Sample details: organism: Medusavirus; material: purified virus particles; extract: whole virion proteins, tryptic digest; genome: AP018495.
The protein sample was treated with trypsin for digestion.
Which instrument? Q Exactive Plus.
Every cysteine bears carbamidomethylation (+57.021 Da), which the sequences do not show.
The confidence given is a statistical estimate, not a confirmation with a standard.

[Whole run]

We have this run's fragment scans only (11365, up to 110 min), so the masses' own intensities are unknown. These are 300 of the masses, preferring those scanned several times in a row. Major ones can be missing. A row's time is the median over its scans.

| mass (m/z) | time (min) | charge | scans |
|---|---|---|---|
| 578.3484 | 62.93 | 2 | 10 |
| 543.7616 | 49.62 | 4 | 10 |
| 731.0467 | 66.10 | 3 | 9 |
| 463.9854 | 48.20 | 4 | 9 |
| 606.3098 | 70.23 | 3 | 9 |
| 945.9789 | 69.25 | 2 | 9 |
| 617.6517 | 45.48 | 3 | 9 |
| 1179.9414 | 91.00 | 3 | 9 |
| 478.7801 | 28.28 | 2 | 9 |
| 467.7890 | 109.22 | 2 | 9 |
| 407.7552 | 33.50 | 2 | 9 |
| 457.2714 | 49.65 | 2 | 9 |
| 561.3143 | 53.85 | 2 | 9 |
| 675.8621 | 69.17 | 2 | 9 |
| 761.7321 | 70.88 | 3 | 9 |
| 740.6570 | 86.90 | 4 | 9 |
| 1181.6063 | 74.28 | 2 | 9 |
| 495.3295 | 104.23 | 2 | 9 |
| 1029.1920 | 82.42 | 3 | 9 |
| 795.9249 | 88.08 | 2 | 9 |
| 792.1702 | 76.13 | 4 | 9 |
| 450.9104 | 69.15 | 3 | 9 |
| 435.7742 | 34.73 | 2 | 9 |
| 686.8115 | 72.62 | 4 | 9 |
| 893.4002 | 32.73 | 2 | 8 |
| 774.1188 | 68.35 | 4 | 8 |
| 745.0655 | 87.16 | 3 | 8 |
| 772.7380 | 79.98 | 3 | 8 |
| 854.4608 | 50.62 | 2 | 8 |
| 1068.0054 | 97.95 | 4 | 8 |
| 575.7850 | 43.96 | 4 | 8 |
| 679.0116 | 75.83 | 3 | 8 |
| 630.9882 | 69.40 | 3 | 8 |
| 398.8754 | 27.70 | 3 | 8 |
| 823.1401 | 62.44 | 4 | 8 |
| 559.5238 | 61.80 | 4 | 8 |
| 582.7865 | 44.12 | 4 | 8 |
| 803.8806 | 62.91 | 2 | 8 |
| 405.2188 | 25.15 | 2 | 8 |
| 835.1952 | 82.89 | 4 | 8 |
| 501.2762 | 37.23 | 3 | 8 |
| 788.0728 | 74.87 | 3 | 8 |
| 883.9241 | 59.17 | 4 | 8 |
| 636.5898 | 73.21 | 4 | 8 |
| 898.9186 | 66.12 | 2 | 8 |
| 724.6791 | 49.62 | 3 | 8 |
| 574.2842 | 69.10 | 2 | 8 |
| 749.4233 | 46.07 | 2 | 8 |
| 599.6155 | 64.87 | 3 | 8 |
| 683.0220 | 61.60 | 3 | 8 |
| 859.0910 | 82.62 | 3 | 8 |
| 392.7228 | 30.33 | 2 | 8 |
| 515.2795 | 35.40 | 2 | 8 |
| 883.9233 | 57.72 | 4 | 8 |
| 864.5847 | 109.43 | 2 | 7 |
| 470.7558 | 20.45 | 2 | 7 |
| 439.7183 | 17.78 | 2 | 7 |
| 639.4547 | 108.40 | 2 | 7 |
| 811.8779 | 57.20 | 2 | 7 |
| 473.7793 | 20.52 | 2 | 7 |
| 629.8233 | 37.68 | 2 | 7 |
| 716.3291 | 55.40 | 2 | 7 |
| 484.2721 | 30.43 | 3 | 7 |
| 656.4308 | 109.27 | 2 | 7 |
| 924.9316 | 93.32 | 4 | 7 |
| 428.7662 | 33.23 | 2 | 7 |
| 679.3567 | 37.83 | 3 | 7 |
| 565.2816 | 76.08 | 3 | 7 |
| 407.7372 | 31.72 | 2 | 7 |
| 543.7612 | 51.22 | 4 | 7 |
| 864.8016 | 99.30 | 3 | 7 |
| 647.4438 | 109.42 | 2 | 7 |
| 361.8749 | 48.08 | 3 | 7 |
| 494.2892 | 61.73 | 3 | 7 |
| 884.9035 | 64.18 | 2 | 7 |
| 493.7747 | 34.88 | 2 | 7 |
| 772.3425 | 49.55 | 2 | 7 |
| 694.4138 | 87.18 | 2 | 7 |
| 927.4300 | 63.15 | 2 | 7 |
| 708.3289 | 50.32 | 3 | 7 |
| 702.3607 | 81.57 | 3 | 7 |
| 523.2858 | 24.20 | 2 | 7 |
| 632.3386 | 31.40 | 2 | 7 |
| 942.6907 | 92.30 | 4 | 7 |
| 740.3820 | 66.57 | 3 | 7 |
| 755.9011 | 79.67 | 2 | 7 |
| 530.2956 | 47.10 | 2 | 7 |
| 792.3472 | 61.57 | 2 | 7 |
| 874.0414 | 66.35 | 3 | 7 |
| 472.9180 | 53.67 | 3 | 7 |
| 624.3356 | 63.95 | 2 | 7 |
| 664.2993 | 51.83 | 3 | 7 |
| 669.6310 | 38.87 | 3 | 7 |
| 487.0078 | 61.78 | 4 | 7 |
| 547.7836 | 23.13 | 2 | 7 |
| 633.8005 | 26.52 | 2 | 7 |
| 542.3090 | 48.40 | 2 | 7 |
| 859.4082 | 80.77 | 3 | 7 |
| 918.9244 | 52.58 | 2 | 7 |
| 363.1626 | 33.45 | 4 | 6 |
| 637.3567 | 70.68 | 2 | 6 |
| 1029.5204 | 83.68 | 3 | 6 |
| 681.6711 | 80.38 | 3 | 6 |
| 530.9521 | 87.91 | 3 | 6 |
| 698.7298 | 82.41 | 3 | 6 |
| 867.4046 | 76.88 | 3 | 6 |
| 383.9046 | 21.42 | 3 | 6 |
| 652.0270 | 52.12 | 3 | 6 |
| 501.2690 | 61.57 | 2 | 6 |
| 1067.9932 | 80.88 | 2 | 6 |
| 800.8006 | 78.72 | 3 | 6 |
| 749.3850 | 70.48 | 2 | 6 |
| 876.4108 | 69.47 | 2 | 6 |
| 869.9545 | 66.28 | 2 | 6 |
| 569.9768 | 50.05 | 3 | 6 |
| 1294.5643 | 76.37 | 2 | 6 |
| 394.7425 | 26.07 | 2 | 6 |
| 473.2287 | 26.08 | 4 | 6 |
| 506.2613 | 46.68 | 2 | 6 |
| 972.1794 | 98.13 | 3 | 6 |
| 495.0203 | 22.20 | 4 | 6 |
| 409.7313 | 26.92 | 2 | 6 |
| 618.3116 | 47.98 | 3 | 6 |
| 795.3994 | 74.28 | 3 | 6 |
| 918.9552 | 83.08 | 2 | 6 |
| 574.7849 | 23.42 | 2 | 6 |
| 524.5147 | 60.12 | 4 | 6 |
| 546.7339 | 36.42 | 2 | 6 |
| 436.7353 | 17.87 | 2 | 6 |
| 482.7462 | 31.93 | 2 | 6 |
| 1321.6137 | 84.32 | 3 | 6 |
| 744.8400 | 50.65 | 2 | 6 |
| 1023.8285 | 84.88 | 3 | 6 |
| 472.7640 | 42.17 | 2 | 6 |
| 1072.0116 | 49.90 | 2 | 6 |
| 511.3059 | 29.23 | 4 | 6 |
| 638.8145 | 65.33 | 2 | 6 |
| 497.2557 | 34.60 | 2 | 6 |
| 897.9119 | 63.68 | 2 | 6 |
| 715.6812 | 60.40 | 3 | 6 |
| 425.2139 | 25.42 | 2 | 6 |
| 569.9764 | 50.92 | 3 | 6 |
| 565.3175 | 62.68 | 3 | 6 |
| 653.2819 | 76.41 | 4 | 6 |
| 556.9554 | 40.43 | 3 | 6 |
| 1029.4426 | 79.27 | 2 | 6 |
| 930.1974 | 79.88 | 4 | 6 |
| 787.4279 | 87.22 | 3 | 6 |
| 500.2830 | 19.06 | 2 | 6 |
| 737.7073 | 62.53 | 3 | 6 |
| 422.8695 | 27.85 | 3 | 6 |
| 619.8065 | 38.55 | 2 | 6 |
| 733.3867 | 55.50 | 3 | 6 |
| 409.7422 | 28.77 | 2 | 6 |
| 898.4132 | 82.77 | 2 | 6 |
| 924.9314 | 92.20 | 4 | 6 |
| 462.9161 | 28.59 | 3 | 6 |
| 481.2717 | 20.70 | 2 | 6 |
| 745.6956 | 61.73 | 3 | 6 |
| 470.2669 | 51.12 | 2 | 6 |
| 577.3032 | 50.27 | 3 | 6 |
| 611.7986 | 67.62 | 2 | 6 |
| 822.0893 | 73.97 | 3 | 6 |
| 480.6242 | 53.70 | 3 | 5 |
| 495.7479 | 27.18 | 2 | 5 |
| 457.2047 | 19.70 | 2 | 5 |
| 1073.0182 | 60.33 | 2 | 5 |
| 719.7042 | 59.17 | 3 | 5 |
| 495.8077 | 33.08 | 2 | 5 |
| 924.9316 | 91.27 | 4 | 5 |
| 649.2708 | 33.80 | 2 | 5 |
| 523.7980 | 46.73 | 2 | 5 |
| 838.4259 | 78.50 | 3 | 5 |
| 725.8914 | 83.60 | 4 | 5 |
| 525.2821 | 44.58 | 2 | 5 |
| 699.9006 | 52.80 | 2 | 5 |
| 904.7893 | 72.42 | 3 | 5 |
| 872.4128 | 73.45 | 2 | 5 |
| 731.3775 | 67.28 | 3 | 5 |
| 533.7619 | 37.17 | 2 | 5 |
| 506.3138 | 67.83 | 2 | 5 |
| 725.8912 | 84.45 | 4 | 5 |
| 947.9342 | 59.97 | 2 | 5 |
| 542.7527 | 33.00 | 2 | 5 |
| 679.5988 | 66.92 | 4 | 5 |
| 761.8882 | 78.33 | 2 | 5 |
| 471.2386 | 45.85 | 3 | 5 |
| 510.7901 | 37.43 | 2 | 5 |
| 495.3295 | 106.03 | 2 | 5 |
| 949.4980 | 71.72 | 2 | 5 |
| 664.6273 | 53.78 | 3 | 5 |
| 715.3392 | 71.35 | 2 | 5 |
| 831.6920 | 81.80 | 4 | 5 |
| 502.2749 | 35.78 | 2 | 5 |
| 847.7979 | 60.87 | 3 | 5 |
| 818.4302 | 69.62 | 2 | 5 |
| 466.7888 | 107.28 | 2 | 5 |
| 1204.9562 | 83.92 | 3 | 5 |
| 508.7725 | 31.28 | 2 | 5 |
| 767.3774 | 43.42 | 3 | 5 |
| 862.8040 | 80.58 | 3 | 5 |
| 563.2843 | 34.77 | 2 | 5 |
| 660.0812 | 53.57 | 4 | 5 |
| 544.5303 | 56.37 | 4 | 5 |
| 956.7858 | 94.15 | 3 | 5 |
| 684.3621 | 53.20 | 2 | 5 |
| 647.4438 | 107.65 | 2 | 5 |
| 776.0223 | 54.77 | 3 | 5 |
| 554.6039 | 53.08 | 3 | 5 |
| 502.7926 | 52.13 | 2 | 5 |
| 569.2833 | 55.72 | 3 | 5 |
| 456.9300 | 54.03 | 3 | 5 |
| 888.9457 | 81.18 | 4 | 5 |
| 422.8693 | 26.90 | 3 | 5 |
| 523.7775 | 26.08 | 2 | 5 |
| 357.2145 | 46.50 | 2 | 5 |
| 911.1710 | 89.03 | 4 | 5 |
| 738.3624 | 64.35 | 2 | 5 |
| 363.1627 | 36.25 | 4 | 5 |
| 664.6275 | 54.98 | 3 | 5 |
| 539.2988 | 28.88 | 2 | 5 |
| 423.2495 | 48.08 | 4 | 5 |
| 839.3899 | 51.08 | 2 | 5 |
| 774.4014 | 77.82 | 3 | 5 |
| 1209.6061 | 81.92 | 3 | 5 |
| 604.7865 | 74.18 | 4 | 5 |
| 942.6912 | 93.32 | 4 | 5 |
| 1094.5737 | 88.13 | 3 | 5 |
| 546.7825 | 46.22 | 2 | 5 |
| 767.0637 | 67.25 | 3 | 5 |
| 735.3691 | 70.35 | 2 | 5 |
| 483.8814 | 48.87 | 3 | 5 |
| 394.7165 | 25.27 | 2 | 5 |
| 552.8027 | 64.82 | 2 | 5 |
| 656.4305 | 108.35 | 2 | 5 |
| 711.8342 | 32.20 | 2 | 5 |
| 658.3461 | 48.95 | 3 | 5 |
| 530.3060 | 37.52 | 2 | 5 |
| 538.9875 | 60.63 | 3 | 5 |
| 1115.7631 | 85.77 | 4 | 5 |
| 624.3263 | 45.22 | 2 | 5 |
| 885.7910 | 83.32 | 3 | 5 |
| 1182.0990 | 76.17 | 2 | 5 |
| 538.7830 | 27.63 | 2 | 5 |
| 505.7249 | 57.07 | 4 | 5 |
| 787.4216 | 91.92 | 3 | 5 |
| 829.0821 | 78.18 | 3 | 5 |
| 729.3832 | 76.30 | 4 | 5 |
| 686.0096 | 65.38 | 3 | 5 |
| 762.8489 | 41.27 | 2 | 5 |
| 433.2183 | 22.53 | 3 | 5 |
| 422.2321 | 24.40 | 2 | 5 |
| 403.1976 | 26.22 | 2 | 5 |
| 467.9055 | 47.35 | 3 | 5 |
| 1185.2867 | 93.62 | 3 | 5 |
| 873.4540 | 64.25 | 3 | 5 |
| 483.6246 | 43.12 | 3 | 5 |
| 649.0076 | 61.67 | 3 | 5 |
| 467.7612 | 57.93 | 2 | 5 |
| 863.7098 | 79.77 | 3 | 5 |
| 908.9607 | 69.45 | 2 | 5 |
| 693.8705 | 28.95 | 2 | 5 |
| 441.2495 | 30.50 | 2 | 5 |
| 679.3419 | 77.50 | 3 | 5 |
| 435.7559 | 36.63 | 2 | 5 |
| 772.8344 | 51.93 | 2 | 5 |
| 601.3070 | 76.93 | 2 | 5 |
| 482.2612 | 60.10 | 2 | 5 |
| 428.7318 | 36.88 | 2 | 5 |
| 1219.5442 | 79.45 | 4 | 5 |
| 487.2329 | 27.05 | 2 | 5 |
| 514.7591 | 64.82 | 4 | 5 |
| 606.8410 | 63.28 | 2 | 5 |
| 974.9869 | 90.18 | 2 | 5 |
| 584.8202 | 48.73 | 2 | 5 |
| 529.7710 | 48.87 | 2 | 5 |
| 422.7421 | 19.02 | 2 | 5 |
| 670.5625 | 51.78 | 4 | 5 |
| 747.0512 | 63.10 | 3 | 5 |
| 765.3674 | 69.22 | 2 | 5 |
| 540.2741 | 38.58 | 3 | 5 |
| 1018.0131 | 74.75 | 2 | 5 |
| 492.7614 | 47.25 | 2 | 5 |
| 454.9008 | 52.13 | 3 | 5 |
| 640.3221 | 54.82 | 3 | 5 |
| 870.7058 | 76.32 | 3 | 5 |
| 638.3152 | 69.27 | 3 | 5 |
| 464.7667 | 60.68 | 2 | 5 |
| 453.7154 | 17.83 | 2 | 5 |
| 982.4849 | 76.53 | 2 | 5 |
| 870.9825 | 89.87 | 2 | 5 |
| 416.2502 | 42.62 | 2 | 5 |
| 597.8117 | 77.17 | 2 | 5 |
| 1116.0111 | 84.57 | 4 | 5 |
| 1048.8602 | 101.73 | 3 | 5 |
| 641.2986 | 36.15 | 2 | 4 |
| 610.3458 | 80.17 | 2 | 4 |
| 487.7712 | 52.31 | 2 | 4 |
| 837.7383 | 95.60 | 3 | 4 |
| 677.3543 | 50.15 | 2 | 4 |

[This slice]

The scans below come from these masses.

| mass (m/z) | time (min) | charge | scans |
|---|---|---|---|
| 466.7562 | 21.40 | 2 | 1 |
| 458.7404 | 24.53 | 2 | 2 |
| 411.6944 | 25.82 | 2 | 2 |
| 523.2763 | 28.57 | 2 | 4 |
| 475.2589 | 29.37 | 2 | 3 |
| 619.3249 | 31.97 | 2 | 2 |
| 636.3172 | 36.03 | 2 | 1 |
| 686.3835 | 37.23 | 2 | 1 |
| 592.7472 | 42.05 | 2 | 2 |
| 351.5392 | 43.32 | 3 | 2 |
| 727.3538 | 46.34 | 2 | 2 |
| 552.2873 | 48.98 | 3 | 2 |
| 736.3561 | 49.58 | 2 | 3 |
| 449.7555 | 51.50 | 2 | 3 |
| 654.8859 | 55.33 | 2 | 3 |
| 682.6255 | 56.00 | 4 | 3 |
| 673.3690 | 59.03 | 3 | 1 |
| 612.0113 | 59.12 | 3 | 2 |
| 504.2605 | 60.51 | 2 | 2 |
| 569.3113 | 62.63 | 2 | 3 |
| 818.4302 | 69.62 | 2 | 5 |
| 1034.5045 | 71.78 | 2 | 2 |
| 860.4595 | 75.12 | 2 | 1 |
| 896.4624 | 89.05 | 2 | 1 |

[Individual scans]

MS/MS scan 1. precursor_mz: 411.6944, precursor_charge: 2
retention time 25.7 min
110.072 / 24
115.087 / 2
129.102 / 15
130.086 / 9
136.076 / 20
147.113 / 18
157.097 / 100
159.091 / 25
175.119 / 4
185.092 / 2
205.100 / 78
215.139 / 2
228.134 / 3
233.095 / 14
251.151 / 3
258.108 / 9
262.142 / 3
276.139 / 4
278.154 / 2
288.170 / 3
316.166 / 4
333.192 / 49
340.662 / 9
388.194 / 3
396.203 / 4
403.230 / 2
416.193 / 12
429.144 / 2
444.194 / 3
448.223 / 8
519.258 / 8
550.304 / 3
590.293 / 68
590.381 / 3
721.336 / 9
Proposed peptide: TMAADWK (prob. 0.99)
Peak labels: y1+ 147.113 | y2+ 333.192 | y3+ 448.223 | y4+ 519.258 | y5+ 590.293 | y6+ 721.336 | b2+ 233.095 | y1-H2O+ 129.102 | y1-NH3+ 130.086 | y2-NH3+ 316.166 | a2+ 205.100 | a3+ 276.139 | int AAD 258.108 | immonium W 159.091

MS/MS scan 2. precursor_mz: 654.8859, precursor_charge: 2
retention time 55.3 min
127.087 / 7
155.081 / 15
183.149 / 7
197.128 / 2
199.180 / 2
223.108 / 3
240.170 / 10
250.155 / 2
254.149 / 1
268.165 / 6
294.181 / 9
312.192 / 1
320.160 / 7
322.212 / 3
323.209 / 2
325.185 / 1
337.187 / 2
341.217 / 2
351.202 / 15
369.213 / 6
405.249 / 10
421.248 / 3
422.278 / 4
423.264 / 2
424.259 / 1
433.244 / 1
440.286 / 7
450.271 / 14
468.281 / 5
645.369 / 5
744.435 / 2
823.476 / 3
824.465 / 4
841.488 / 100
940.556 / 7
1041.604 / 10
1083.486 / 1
Proposed peptide: GPITVPVGAATLGR (prob. 0.90)
Peak labels: y7+ 645.369 | y8+ 744.435 | y9+ 841.488 | y9++ 421.248 | y10+ 940.556 | y11+ 1041.604 | b2+ 155.081 | b3+ 268.165 | b4+ 369.213 | b5+ 468.281 | y9-H2O+ 823.476 | y9-NH3+ 824.465 | b3-H2O+ 250.155 | b4-H2O+ 351.202 | b5-H2O+ 450.271 | a2+ 127.087 | a3+ 240.170 | a4+ 341.217 | a5+ 440.286 | int VP 197.128 | int PVG 254.149 | int PIT-H2O 294.181 | int PIT 312.192 | int PVGA 325.185

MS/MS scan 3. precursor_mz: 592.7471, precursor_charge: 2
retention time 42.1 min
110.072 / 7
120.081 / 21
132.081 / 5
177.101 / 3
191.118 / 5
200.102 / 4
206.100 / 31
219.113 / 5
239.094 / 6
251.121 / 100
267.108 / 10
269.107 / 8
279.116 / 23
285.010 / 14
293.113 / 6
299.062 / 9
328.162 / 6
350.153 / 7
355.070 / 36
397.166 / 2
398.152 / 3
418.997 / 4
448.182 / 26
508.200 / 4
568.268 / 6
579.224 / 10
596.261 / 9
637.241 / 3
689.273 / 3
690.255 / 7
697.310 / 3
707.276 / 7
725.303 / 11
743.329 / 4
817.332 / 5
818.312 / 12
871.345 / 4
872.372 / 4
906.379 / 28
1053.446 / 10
Proposed peptide: MFAQQMHEY (prob. 0.99)
Peak labels: y3+ 448.182 | y4+ 579.224 | y5+ 707.276 | y7+ 906.379 | y8+ 1053.446 | b2+ 279.116 | b3+ 350.153 | y2-H2O+ 293.113 | y5-H2O+ 689.273 | y5-NH3+ 690.255 | y6-H2O+ 817.332 | y6-NH3+ 818.312 | a2+ 251.121 | int FA-CO 191.118 | int AQ 200.102 | int FA 219.113 | int HE 267.108 | int MH 269.107 | int AQQ 328.162 | int QMH 397.166 | int MHE 398.152 | immonium H 110.072 | immonium F 120.081

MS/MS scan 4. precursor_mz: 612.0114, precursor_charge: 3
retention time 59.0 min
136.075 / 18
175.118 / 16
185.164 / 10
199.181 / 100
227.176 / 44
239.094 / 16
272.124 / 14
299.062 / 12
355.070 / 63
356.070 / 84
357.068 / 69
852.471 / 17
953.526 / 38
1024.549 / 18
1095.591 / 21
Proposed peptide: IIVDGLQAATAGHGLIER (prob. 0.90)
Peak labels: y1+ 175.118 | y8+ 852.471 | y9+ 953.526 | y10+ 1024.549 | y11+ 1095.591 | b2+ 227.176 | a2+ 199.181 | int VDG 272.124

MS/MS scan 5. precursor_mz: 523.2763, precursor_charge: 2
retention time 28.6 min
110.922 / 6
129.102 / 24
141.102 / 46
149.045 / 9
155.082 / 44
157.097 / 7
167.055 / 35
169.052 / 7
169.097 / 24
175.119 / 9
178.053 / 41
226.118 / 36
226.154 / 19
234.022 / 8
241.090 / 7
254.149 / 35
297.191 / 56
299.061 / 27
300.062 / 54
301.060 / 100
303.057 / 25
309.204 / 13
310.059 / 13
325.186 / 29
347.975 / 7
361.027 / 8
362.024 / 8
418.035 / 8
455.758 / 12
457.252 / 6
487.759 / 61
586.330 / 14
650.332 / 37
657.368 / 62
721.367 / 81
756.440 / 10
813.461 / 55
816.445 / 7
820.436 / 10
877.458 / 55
Proposed peptide: no reliable match

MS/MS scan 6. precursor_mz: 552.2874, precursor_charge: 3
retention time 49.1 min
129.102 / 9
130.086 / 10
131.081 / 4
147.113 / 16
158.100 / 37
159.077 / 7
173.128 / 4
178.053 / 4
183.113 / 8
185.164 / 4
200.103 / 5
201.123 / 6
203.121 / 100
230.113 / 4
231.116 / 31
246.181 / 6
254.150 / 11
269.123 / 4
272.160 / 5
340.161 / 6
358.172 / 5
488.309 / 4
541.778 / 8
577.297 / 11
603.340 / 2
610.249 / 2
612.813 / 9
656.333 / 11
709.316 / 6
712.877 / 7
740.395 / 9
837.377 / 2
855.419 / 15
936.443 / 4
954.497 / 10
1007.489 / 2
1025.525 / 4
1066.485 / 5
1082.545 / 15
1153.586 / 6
Proposed peptide: MVLSAAGAVDHDELVK (prob. 0.99)
Peak labels: y1+ 147.113 | y2+ 246.181 | y4+ 488.309 | y5+ 603.340 | y6+ 740.395 | y7+ 855.419 | y8+ 954.497 | y9+ 1025.525 | y10+ 1082.545 | y10++ 541.778 | y11+ 1153.586 | y11++ 577.297 | y12++ 612.813 | y13++ 656.333 | y14++ 712.877 | b2+ 231.116 | y1-H2O+ 129.102 | y1-NH3+ 130.086 | a2+ 203.121 | int SA-CO 131.081 | int SA 159.077 | int LS-CO 173.128 | int LS-H2O 183.113 | int AAG 200.103 | int LS 201.123 | int SAA 230.113 | int LSA-H2O 254.150 | int LSA 272.160

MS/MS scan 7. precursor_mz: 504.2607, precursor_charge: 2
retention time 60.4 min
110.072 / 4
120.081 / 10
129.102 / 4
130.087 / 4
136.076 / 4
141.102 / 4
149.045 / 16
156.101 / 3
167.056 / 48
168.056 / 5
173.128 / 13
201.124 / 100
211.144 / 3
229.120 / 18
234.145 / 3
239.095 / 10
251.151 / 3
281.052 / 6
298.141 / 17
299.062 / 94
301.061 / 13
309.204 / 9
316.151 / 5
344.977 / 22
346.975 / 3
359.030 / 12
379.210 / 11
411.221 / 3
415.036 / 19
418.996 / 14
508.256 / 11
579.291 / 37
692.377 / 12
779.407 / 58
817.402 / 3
Proposed peptide: DISLAEFGR (prob. 0.99)
Peak labels: y3+ 379.210 | y4+ 508.256 | y5+ 579.291 | y6+ 692.377 | y7+ 779.407 | b2+ 229.120 | b3+ 316.151 | b3-H2O+ 298.141 | b4-H2O+ 411.221 | a2+ 201.124 | immonium F 120.081

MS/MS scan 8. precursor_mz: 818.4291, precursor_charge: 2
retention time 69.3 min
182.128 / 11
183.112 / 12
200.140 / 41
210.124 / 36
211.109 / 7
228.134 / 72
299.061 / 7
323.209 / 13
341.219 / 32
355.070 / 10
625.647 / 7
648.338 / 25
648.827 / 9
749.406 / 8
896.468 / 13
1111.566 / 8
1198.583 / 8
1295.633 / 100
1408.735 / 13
Proposed peptide: QVIPVGSHCLPAETK (prob. 0.60)
Peak labels: y11+ 1198.583 | y12+ 1295.633 | y13+ 1408.735 | b2+ 228.134 | b3+ 341.219 | b2-H2O+ 210.124 | b2-NH3+ 211.109 | b3-H2O+ 323.209 | a2+ 200.140

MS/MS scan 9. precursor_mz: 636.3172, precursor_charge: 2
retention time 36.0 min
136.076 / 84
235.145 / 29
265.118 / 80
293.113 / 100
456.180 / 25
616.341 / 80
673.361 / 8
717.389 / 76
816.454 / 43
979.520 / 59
Proposed peptide: YEYVTPTSGVR (prob. 0.90)
Peak labels: y6+ 616.341 | y7+ 717.389 | y8+ 816.454 | y9+ 979.520 | b2+ 293.113 | b3+ 456.180 | a2+ 265.118 | immonium Y 136.076

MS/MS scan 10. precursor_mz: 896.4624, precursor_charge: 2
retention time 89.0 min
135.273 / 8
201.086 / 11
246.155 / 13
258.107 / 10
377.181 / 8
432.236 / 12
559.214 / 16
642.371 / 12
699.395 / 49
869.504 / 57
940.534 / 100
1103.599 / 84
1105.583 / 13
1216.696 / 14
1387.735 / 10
Proposed peptide: AEGFGNLYAGLGPLWAR (prob. 0.99)
Peak labels: y2+ 246.155 | y3+ 432.236 | y5+ 642.371 | y6+ 699.395 | y8+ 869.504 | y9+ 940.534 | y10+ 1103.599 | y11+ 1216.696 | y13+ 1387.735 | b2+ 201.086 | b3+ 258.107 | b6-NH3+ 559.214

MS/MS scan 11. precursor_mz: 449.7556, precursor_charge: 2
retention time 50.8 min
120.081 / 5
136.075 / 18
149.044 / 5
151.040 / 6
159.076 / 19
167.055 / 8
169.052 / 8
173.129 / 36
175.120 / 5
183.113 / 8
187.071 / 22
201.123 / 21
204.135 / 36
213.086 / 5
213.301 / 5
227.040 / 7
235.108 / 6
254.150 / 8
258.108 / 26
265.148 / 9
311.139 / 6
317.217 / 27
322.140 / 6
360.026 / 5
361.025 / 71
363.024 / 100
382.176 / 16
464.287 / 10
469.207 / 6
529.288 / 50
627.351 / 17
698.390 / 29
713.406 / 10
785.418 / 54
Proposed peptide: LSAYFLGK (prob. 0.99)
Peak labels: y2+ 204.135 | y3+ 317.217 | y4+ 464.287 | y5+ 627.351 | y6+ 698.390 | y7+ 785.418 | b2+ 201.123 | b2-H2O+ 183.113 | b3-H2O+ 254.150 | a2+ 173.129 | int SA 159.076 | int AY 235.108 | int YF 311.139 | int SAY 322.140 | int AYF 382.176 | int SAYF 469.207 | immonium F 120.081 | immonium Y 136.075

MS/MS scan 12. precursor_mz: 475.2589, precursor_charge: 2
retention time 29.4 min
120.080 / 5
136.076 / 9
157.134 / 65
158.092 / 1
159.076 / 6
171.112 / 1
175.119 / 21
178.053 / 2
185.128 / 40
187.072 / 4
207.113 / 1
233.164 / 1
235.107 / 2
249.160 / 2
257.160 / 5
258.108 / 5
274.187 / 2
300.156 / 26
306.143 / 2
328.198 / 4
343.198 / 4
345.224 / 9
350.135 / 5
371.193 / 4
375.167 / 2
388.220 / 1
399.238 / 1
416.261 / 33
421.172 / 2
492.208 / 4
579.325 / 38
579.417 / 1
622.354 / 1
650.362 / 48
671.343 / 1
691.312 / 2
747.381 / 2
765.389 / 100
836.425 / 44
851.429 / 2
Proposed peptide: IADALYQR (prob. 0.75) / IADAYLQR (prob. 0.20)
Peak labels for the first candidate: y1+ 175.119 | y4+ 579.325 | y5+ 650.362 | y6+ 765.389 | y7+ 836.425 | b2+ 185.128 | b3+ 300.156 | b4+ 371.193 | y1-NH3+ 158.092 | y6-H2O+ 747.381 | a2+ 157.134 | a4+ 343.198 | int AD-CO 159.076 | int AD 187.072 | int ADA 258.108 | immonium Y 136.076

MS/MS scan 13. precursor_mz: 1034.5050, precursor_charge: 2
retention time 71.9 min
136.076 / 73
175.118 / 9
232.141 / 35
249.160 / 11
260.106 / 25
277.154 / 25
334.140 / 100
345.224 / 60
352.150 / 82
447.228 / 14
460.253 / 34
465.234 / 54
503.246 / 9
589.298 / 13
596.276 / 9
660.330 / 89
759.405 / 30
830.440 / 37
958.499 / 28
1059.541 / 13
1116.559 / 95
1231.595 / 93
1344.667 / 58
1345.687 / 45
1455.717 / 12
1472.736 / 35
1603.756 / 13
Proposed peptide: STYLMQLDGTQAVAEDIGR (prob. 0.99)
Peak labels: y1+ 175.118 | y2+ 232.141 | y3+ 345.224 | y4+ 460.253 | y5+ 589.298 | y6+ 660.330 | y7+ 759.405 | y8+ 830.440 | y9+ 958.499 | y10+ 1059.541 | y11+ 1116.559 | y12+ 1231.595 | y13+ 1344.667 | y14+ 1472.736 | y15+ 1603.756 | b3+ 352.150 | b4+ 465.234 | b5+ 596.276 | y14-NH3+ 1455.717 | b3-H2O+ 334.140 | b4-H2O+ 447.228 | int YL-CO 249.160 | int MQ 260.106 | int YL 277.154 | immonium Y 136.076

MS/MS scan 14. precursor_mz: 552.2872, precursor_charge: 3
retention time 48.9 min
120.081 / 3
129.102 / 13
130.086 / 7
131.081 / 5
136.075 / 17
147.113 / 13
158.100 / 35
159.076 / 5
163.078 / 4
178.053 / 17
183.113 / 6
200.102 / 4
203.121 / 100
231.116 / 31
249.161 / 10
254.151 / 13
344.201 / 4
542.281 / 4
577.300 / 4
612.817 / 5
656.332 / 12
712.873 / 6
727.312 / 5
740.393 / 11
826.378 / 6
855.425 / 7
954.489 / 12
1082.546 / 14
Same precursor as scan 6 and at about the same time. Shared peaks include that scan's y6+, y7+, y8+, y10+, y11++, y12++, y13++ and y14++.
Proposed peptide: MVLSAAGAVDHDELVK (prob. 0.99)
Peak labels: y1+ 147.113 | y6+ 740.393 | y7+ 855.425 | y8+ 954.489 | y10+ 1082.546 | y11++ 577.300 | y12++ 612.817 | y13++ 656.332 | y14++ 712.873 | b2+ 231.116 | b3+ 344.201 | y1-H2O+ 129.102 | y1-NH3+ 130.086 | a2+ 203.121 | int SA-CO 131.081 | int SA 159.076 | int AAG 200.102

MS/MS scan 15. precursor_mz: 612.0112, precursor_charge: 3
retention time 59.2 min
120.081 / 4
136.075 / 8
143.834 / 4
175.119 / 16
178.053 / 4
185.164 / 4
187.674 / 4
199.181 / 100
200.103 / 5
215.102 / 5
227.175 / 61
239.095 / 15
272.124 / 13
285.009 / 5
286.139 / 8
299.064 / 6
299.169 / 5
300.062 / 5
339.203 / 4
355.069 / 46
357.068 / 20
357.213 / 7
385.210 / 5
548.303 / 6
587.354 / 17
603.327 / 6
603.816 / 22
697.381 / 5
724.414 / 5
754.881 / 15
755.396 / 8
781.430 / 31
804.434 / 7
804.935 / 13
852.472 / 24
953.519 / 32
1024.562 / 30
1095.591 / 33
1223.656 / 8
The same precursor as scan 4 and at about the same time. The peaks in common include scan 4's b2+, y1+, y8+, y9+, y10+ and y11+.
Proposed peptide: IIVDGLQAATAGHGLIER (prob. 0.99)
Peak labels: y1+ 175.119 | y5+ 587.354 | y6+ 724.414 | y7+ 781.430 | y8+ 852.472 | y9+ 953.519 | y10+ 1024.562 | y11+ 1095.591 | y11++ 548.303 | y12+ 1223.656 | y14++ 697.381 | y16++ 804.434 | b2+ 227.175 | y12-H2O++ 603.327 | y12-NH3++ 603.816 | a2+ 199.181 | int QA 200.103 | int VD 215.102 | int VDG 272.124 | int DGL 286.139 | int IVDG 385.210 | y16++ iso1 804.935

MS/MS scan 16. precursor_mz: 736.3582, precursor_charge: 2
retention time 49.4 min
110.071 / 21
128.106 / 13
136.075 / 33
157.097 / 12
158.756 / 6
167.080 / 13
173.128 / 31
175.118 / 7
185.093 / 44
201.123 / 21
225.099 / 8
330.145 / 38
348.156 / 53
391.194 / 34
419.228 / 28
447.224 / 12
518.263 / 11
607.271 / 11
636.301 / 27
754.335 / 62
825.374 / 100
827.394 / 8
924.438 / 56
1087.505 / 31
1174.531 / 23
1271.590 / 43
Proposed peptide: VTPSYVAFTDSER (prob. 0.99)
Peak labels: y1+ 175.118 | y3+ 391.194 | y5+ 607.271 | y6+ 754.335 | y7+ 825.374 | y8+ 924.438 | y9+ 1087.505 | y10+ 1174.531 | y11+ 1271.590 | y11++ 636.301 | b2+ 201.123 | a2+ 173.128 | int PS-CO 157.097 | int PS-H2O 167.080 | int PS 185.093 | int PSY-H2O 330.145 | int PSY 348.156 | int VAFT 419.228 | int PSYV 447.224 | int PSYVA 518.263 | immonium Y 136.075

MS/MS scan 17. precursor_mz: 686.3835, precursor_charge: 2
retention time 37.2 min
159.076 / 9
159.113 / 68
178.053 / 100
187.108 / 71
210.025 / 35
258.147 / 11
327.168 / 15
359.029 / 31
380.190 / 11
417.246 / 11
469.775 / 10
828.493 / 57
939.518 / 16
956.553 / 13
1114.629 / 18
Proposed peptide: SVASAQGQLIQAAK (prob. 0.90)
Peak labels: y4+ 417.246 | y8+ 828.493 | y9+ 956.553 | y11+ 1114.629 | b2+ 187.108 | b3+ 258.147 | y9-NH3+ 939.518 | b4-H2O+ 327.168 | a2+ 159.113 | int AS 159.076

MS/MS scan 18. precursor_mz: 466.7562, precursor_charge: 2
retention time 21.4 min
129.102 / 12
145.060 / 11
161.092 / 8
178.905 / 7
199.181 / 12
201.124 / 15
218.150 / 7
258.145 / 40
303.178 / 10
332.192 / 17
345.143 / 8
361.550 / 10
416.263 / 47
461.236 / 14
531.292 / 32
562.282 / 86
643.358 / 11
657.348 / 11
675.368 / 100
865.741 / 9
Proposed peptide: SGLLTENAK (prob. 0.98)
Peak labels: y2+ 218.150 | y3+ 332.192 | y4+ 461.236 | y5+ 562.282 | y6+ 675.368 | b2+ 145.060 | b3+ 258.145 | y1-H2O+ 129.102 | y2-NH3+ 201.124 | int TEN 345.143

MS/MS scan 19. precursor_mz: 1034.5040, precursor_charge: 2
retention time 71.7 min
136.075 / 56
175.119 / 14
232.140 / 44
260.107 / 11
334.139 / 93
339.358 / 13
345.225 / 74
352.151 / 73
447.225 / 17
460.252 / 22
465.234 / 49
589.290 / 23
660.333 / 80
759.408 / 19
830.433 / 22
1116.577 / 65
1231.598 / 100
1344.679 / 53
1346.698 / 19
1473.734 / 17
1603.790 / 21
Same precursor as scan 13 and at about the same time. Recurring here: that scan's y5+, y6+, y7+, y8+, y11+, y12+, y13+ and y15+.
Proposed peptide: STYLMQLDGTQAVAEDIGR (prob. 0.99)
Peak labels: y1+ 175.119 | y2+ 232.140 | y3+ 345.225 | y4+ 460.252 | y5+ 589.290 | y6+ 660.333 | y7+ 759.408 | y8+ 830.433 | y11+ 1116.577 | y12+ 1231.598 | y13+ 1344.679 | y15+ 1603.790 | b3+ 352.151 | b4+ 465.234 | b3-H2O+ 334.139 | b4-H2O+ 447.225 | int MQ 260.107 | immonium Y 136.075

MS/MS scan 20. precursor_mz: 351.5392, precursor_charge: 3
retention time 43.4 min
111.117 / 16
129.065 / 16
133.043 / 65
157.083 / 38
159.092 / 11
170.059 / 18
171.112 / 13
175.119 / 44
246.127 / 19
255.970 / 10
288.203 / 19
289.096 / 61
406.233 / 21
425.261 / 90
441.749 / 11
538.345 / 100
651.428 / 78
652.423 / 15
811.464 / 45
Proposed peptide: LGACLLHIR (prob. 0.99)
Peak labels: y1+ 175.119 | y2+ 288.203 | y3+ 425.261 | y4+ 538.345 | y5+ 651.428 | y6+ 811.464 | y6++ 406.233 | y7++ 441.749 | b2+ 171.112 | int GA 129.065 | int GAC 289.096 | immonium C(cam) 133.043

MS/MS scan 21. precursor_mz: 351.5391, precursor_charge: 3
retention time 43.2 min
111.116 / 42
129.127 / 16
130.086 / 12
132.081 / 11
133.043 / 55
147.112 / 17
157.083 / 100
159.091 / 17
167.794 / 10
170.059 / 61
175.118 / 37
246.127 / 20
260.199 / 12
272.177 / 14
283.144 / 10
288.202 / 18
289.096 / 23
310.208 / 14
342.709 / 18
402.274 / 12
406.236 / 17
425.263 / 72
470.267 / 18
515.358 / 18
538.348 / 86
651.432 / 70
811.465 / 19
The same precursor as scan 20 and at about the same time. Shared peaks include scan 20's y1+, y2+, y3+, y4+, y5+, y6+ and y6++.
Proposed peptide: LGACLLHIR (prob. 0.99)
Peak labels: y1+ 175.118 | y2+ 288.202 | y3+ 425.263 | y4+ 538.348 | y5+ 651.432 | y6+ 811.465 | y6++ 406.236 | y8++ 470.267 | int GAC 289.096 | immonium C(cam) 133.043

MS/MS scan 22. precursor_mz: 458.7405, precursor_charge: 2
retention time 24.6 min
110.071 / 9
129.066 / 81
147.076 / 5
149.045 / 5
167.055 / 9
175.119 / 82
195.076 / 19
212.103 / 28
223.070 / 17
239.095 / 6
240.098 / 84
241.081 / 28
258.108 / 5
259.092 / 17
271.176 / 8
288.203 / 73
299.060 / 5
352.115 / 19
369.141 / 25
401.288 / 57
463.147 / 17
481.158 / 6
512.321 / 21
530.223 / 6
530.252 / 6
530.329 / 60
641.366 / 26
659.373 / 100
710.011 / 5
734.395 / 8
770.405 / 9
Proposed peptide: EQEELLR (prob. 0.99)
Peak labels: y1+ 175.119 | y2+ 288.203 | y3+ 401.288 | y4+ 530.329 | y5+ 659.373 | b2+ 258.108 | y2-NH3+ 271.176 | y4-H2O+ 512.321 | y5-H2O+ 641.366 | y6-NH3+ 770.405 | b2-H2O+ 240.098 | b2-NH3+ 241.081 | b3-H2O+ 369.141 | int EE 259.092

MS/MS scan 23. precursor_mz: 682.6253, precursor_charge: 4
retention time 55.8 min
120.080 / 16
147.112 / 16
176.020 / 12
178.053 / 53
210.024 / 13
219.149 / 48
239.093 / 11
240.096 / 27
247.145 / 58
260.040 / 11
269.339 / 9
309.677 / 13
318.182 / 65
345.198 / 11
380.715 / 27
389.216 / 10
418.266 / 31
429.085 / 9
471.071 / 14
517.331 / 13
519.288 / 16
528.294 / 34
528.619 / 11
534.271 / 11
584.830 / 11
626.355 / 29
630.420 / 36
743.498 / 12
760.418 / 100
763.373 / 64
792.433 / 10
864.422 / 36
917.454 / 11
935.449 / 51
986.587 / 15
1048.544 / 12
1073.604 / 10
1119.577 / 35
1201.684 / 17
Proposed peptide: RNPIHAAPPTLTEQGASDQILVTGIK (prob. 0.99)
Peak labels: y1+ 147.112 | y4+ 418.266 | y5+ 517.331 | y6+ 630.420 | y7+ 743.498 | y9+ 986.587 | y10+ 1073.604 | y12+ 1201.684 | b5++ 309.677 | b6++ 345.198 | b7+ 760.418 | b7++ 380.715 | b10++ 528.294 | b11++ 584.830 | b15++ 792.433 | b15+++ 528.619 | b10-H2O++ 519.288 | b12-H2O++ 626.355

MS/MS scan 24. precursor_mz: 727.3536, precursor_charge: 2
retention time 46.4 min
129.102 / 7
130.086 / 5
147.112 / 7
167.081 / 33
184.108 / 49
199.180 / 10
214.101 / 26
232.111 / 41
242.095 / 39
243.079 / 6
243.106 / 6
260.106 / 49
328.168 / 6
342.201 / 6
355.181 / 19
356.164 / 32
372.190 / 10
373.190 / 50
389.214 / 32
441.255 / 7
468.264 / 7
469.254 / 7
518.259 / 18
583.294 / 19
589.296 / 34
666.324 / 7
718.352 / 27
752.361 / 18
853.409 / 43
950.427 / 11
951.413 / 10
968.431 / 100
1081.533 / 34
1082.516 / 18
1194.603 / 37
Proposed peptide: QMLIDTYAENQK (prob. 0.99)
Peak labels: y1+ 147.112 | y3+ 389.214 | y4+ 518.259 | y5+ 589.296 | y6+ 752.361 | y7+ 853.409 | y8+ 968.431 | y9+ 1081.533 | y10+ 1194.603 | b2+ 260.106 | b3+ 373.190 | y1-H2O+ 129.102 | y1-NH3+ 130.086 | y3-NH3+ 372.190 | y8-H2O+ 950.427 | y8-NH3+ 951.413 | b2-H2O+ 242.095 | b2-NH3+ 243.079 | b3-H2O+ 355.181 | b3-NH3+ 356.164 | b4-H2O+ 468.264 | b4-NH3+ 469.254 | b5-H2O+ 583.294 | a2+ 232.111 | prec-H2O++ 718.352 | int LID 342.201

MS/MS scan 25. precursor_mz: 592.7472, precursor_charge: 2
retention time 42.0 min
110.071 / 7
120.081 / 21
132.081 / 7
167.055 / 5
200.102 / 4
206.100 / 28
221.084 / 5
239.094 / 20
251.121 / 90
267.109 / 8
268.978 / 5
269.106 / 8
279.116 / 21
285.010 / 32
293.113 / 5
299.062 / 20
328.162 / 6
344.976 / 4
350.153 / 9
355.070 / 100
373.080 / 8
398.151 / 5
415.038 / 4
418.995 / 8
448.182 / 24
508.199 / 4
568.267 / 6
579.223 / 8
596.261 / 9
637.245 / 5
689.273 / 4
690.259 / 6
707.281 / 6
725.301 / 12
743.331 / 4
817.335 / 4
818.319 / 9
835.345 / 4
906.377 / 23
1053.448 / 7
Same precursor as scan 3 and at about the same time. Recurring here: that scan's b2+, b3+, y3+, y4+, y5+, y7+ and y8+.
Proposed peptide: MFAQQMHEY (prob. 0.99)
Peak labels: y3+ 448.182 | y4+ 579.223 | y5+ 707.281 | y6+ 835.345 | y7+ 906.377 | y8+ 1053.448 | b2+ 279.116 | b3+ 350.153 | y2-H2O+ 293.113 | y5-H2O+ 689.273 | y5-NH3+ 690.259 | y6-H2O+ 817.335 | y6-NH3+ 818.319 | a2+ 251.121 | int AQ 200.102 | int HE 267.109 | int MH 269.106 | int AQQ 328.162 | int MHE 398.151 | immonium H 110.071 | immonium F 120.081

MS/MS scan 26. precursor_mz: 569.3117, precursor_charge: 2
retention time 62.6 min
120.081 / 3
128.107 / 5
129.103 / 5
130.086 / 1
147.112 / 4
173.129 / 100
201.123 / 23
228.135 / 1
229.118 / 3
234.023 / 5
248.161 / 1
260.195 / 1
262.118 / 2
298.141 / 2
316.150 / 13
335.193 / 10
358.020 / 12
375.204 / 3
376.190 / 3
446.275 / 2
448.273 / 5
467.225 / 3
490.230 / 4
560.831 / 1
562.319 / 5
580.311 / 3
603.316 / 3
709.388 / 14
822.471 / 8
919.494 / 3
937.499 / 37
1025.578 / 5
Proposed peptide: TVDLFNLSTK (prob. 0.99)
Peak labels: y1+ 147.112 | y2+ 248.161 | y3+ 335.193 | y4+ 448.273 | y5+ 562.319 | y6+ 709.388 | y7+ 822.471 | y8+ 937.499 | b2+ 201.123 | b3+ 316.150 | y1-H2O+ 129.103 | y1-NH3+ 130.086 | y8-H2O+ 919.494 | b3-H2O+ 298.141 | a2+ 173.129 | int NL 228.135 | int DL 229.118 | int FN 262.118 | int LFN 375.204 | int DLFN 490.230 | immonium F 120.081

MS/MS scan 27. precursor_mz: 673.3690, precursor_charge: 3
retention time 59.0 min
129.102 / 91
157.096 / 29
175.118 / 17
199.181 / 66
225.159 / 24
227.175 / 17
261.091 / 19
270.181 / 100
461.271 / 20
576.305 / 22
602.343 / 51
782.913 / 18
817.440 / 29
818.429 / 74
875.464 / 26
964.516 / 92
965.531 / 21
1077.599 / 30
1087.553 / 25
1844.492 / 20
Proposed peptide: GVLLASTNNAIFLQDGEKK (prob. 0.99)
Peak labels: y4+ 461.271 | y5+ 576.305 | y7+ 817.440 | y8+ 964.516 | y9+ 1077.599 | y14++ 782.913 | y15++ 818.429 | b2+ 157.096 | b3+ 270.181 | a2+ 129.102 | int LL-CO 199.181 | int LL 227.175

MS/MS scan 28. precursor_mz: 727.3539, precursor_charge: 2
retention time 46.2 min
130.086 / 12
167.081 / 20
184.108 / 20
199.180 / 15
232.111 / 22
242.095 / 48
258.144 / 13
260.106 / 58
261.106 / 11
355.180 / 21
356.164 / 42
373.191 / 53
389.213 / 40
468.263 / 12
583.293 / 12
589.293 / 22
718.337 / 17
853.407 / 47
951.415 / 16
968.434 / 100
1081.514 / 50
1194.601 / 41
Same precursor as scan 24 and at about the same time. Recurring here: scan 24's b2+, b3+, y3+, y5+, y7+, y8+, y9+ and y10+.
Proposed peptide: QMLIDTYAENQK (prob. 0.99)
Peak labels: y3+ 389.213 | y5+ 589.293 | y7+ 853.407 | y8+ 968.434 | y9+ 1081.514 | y10+ 1194.601 | b2+ 260.106 | b3+ 373.191 | y1-NH3+ 130.086 | y2-NH3+ 258.144 | y8-NH3+ 951.415 | b2-H2O+ 242.095 | b3-H2O+ 355.180 | b3-NH3+ 356.164 | b4-H2O+ 468.263 | b5-H2O+ 583.293 | a2+ 232.111

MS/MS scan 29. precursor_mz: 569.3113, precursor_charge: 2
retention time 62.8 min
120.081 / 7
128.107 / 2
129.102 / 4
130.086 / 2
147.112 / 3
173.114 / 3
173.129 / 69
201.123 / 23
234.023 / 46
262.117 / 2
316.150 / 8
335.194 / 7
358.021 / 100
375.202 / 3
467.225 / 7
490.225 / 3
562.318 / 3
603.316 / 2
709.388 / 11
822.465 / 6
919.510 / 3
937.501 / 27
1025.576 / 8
Same precursor as scan 26 and at about the same time. The peaks in common include that scan's b2+, b3+, y1+, y3+, y5+, y6+, y7+ and y8+.
Proposed peptide: TVDLFNLSTK (prob. 0.99)
Peak labels: y1+ 147.112 | y3+ 335.194 | y5+ 562.318 | y6+ 709.388 | y7+ 822.465 | y8+ 937.501 | b2+ 201.123 | b3+ 316.150 | y1-H2O+ 129.102 | y1-NH3+ 130.086 | a2+ 173.129 | int FN 262.117 | int LFN 375.202 | immonium F 120.081

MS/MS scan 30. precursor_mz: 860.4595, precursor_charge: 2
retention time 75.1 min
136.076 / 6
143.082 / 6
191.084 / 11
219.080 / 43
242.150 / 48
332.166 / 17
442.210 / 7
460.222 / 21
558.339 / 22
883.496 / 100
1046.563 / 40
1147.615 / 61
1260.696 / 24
Proposed peptide: SMLQITYPLDNGIVR (prob. 0.99)
Peak labels: y5+ 558.339 | y8+ 883.496 | y9+ 1046.563 | y10+ 1147.615 | y11+ 1260.696 | b2+ 219.080 | b3+ 332.166 | b4+ 460.222 | b4-H2O+ 442.210 | a2+ 191.084 | int LQ 242.150 | immonium Y 136.076

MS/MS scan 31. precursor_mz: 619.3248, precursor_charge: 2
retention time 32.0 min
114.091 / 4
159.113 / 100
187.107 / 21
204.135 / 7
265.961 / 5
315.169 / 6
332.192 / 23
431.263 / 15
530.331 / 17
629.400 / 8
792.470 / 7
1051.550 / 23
Proposed peptide: SVDGSYVVVQGK (prob. 0.99)
Peak labels: y2+ 204.135 | y3+ 332.192 | y4+ 431.263 | y5+ 530.331 | y6+ 629.400 | y7+ 792.470 | y10+ 1051.550 | b2+ 187.107 | y3-NH3+ 315.169 | a2+ 159.113

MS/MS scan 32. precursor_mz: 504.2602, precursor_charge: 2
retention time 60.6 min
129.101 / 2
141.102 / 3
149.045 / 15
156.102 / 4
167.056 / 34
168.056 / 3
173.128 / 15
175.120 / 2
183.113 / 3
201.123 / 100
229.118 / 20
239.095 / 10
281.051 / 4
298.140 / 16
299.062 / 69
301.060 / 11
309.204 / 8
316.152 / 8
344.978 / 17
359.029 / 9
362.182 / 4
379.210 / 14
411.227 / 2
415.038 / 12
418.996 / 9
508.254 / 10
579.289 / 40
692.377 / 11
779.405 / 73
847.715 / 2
Same precursor as scan 7 and at about the same time. Shared peaks include that scan's b2+, b3+, y3+, y4+, y5+, y6+ and y7+.
Proposed peptide: DISLAEFGR (prob. 0.99)
Peak labels: y1+ 175.120 | y3+ 379.210 | y4+ 508.254 | y5+ 579.289 | y6+ 692.377 | y7+ 779.405 | b2+ 229.118 | b3+ 316.152 | y3-NH3+ 362.182 | b3-H2O+ 298.140 | b4-H2O+ 411.227 | a2+ 201.123

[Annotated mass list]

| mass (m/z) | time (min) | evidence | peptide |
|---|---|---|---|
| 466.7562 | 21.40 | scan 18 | SGLLTENAK |
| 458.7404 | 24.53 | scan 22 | EQEELLR |
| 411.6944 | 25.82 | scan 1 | TMAADWK |
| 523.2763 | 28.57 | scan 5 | not assigned |
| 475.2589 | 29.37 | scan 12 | IADALYQR (uncertain) |
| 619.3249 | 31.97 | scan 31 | SVDGSYVVVQGK |
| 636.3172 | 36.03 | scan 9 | YEYVTPTSGVR |
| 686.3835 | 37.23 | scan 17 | SVASAQGQLIQAAK |
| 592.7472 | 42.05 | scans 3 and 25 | MFAQQMHEY |
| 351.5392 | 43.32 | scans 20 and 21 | LGACLLHIR |
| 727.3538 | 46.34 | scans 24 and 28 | QMLIDTYAENQK |
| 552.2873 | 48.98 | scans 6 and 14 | MVLSAAGAVDHDELVK |
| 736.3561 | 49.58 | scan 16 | VTPSYVAFTDSER |
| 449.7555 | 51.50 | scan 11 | LSAYFLGK |
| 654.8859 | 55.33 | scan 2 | GPITVPVGAATLGR |
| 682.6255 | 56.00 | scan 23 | RNPIHAAPPTLTEQGASDQILVTGIK |
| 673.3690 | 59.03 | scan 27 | GVLLASTNNAIFLQDGEKK |
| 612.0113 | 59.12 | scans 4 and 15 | IIVDGLQAATAGHGLIER |
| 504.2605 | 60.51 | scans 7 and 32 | DISLAEFGR |
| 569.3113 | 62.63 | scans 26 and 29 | TVDLFNLSTK |
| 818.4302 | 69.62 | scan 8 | QVIPVGSHCLPAETK (uncertain) |
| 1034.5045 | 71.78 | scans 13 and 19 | STYLMQLDGTQAVAEDIGR |
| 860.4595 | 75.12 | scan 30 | SMLQITYPLDNGIVR |
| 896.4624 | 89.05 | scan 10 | AEGFGNLYAGLGPLWAR |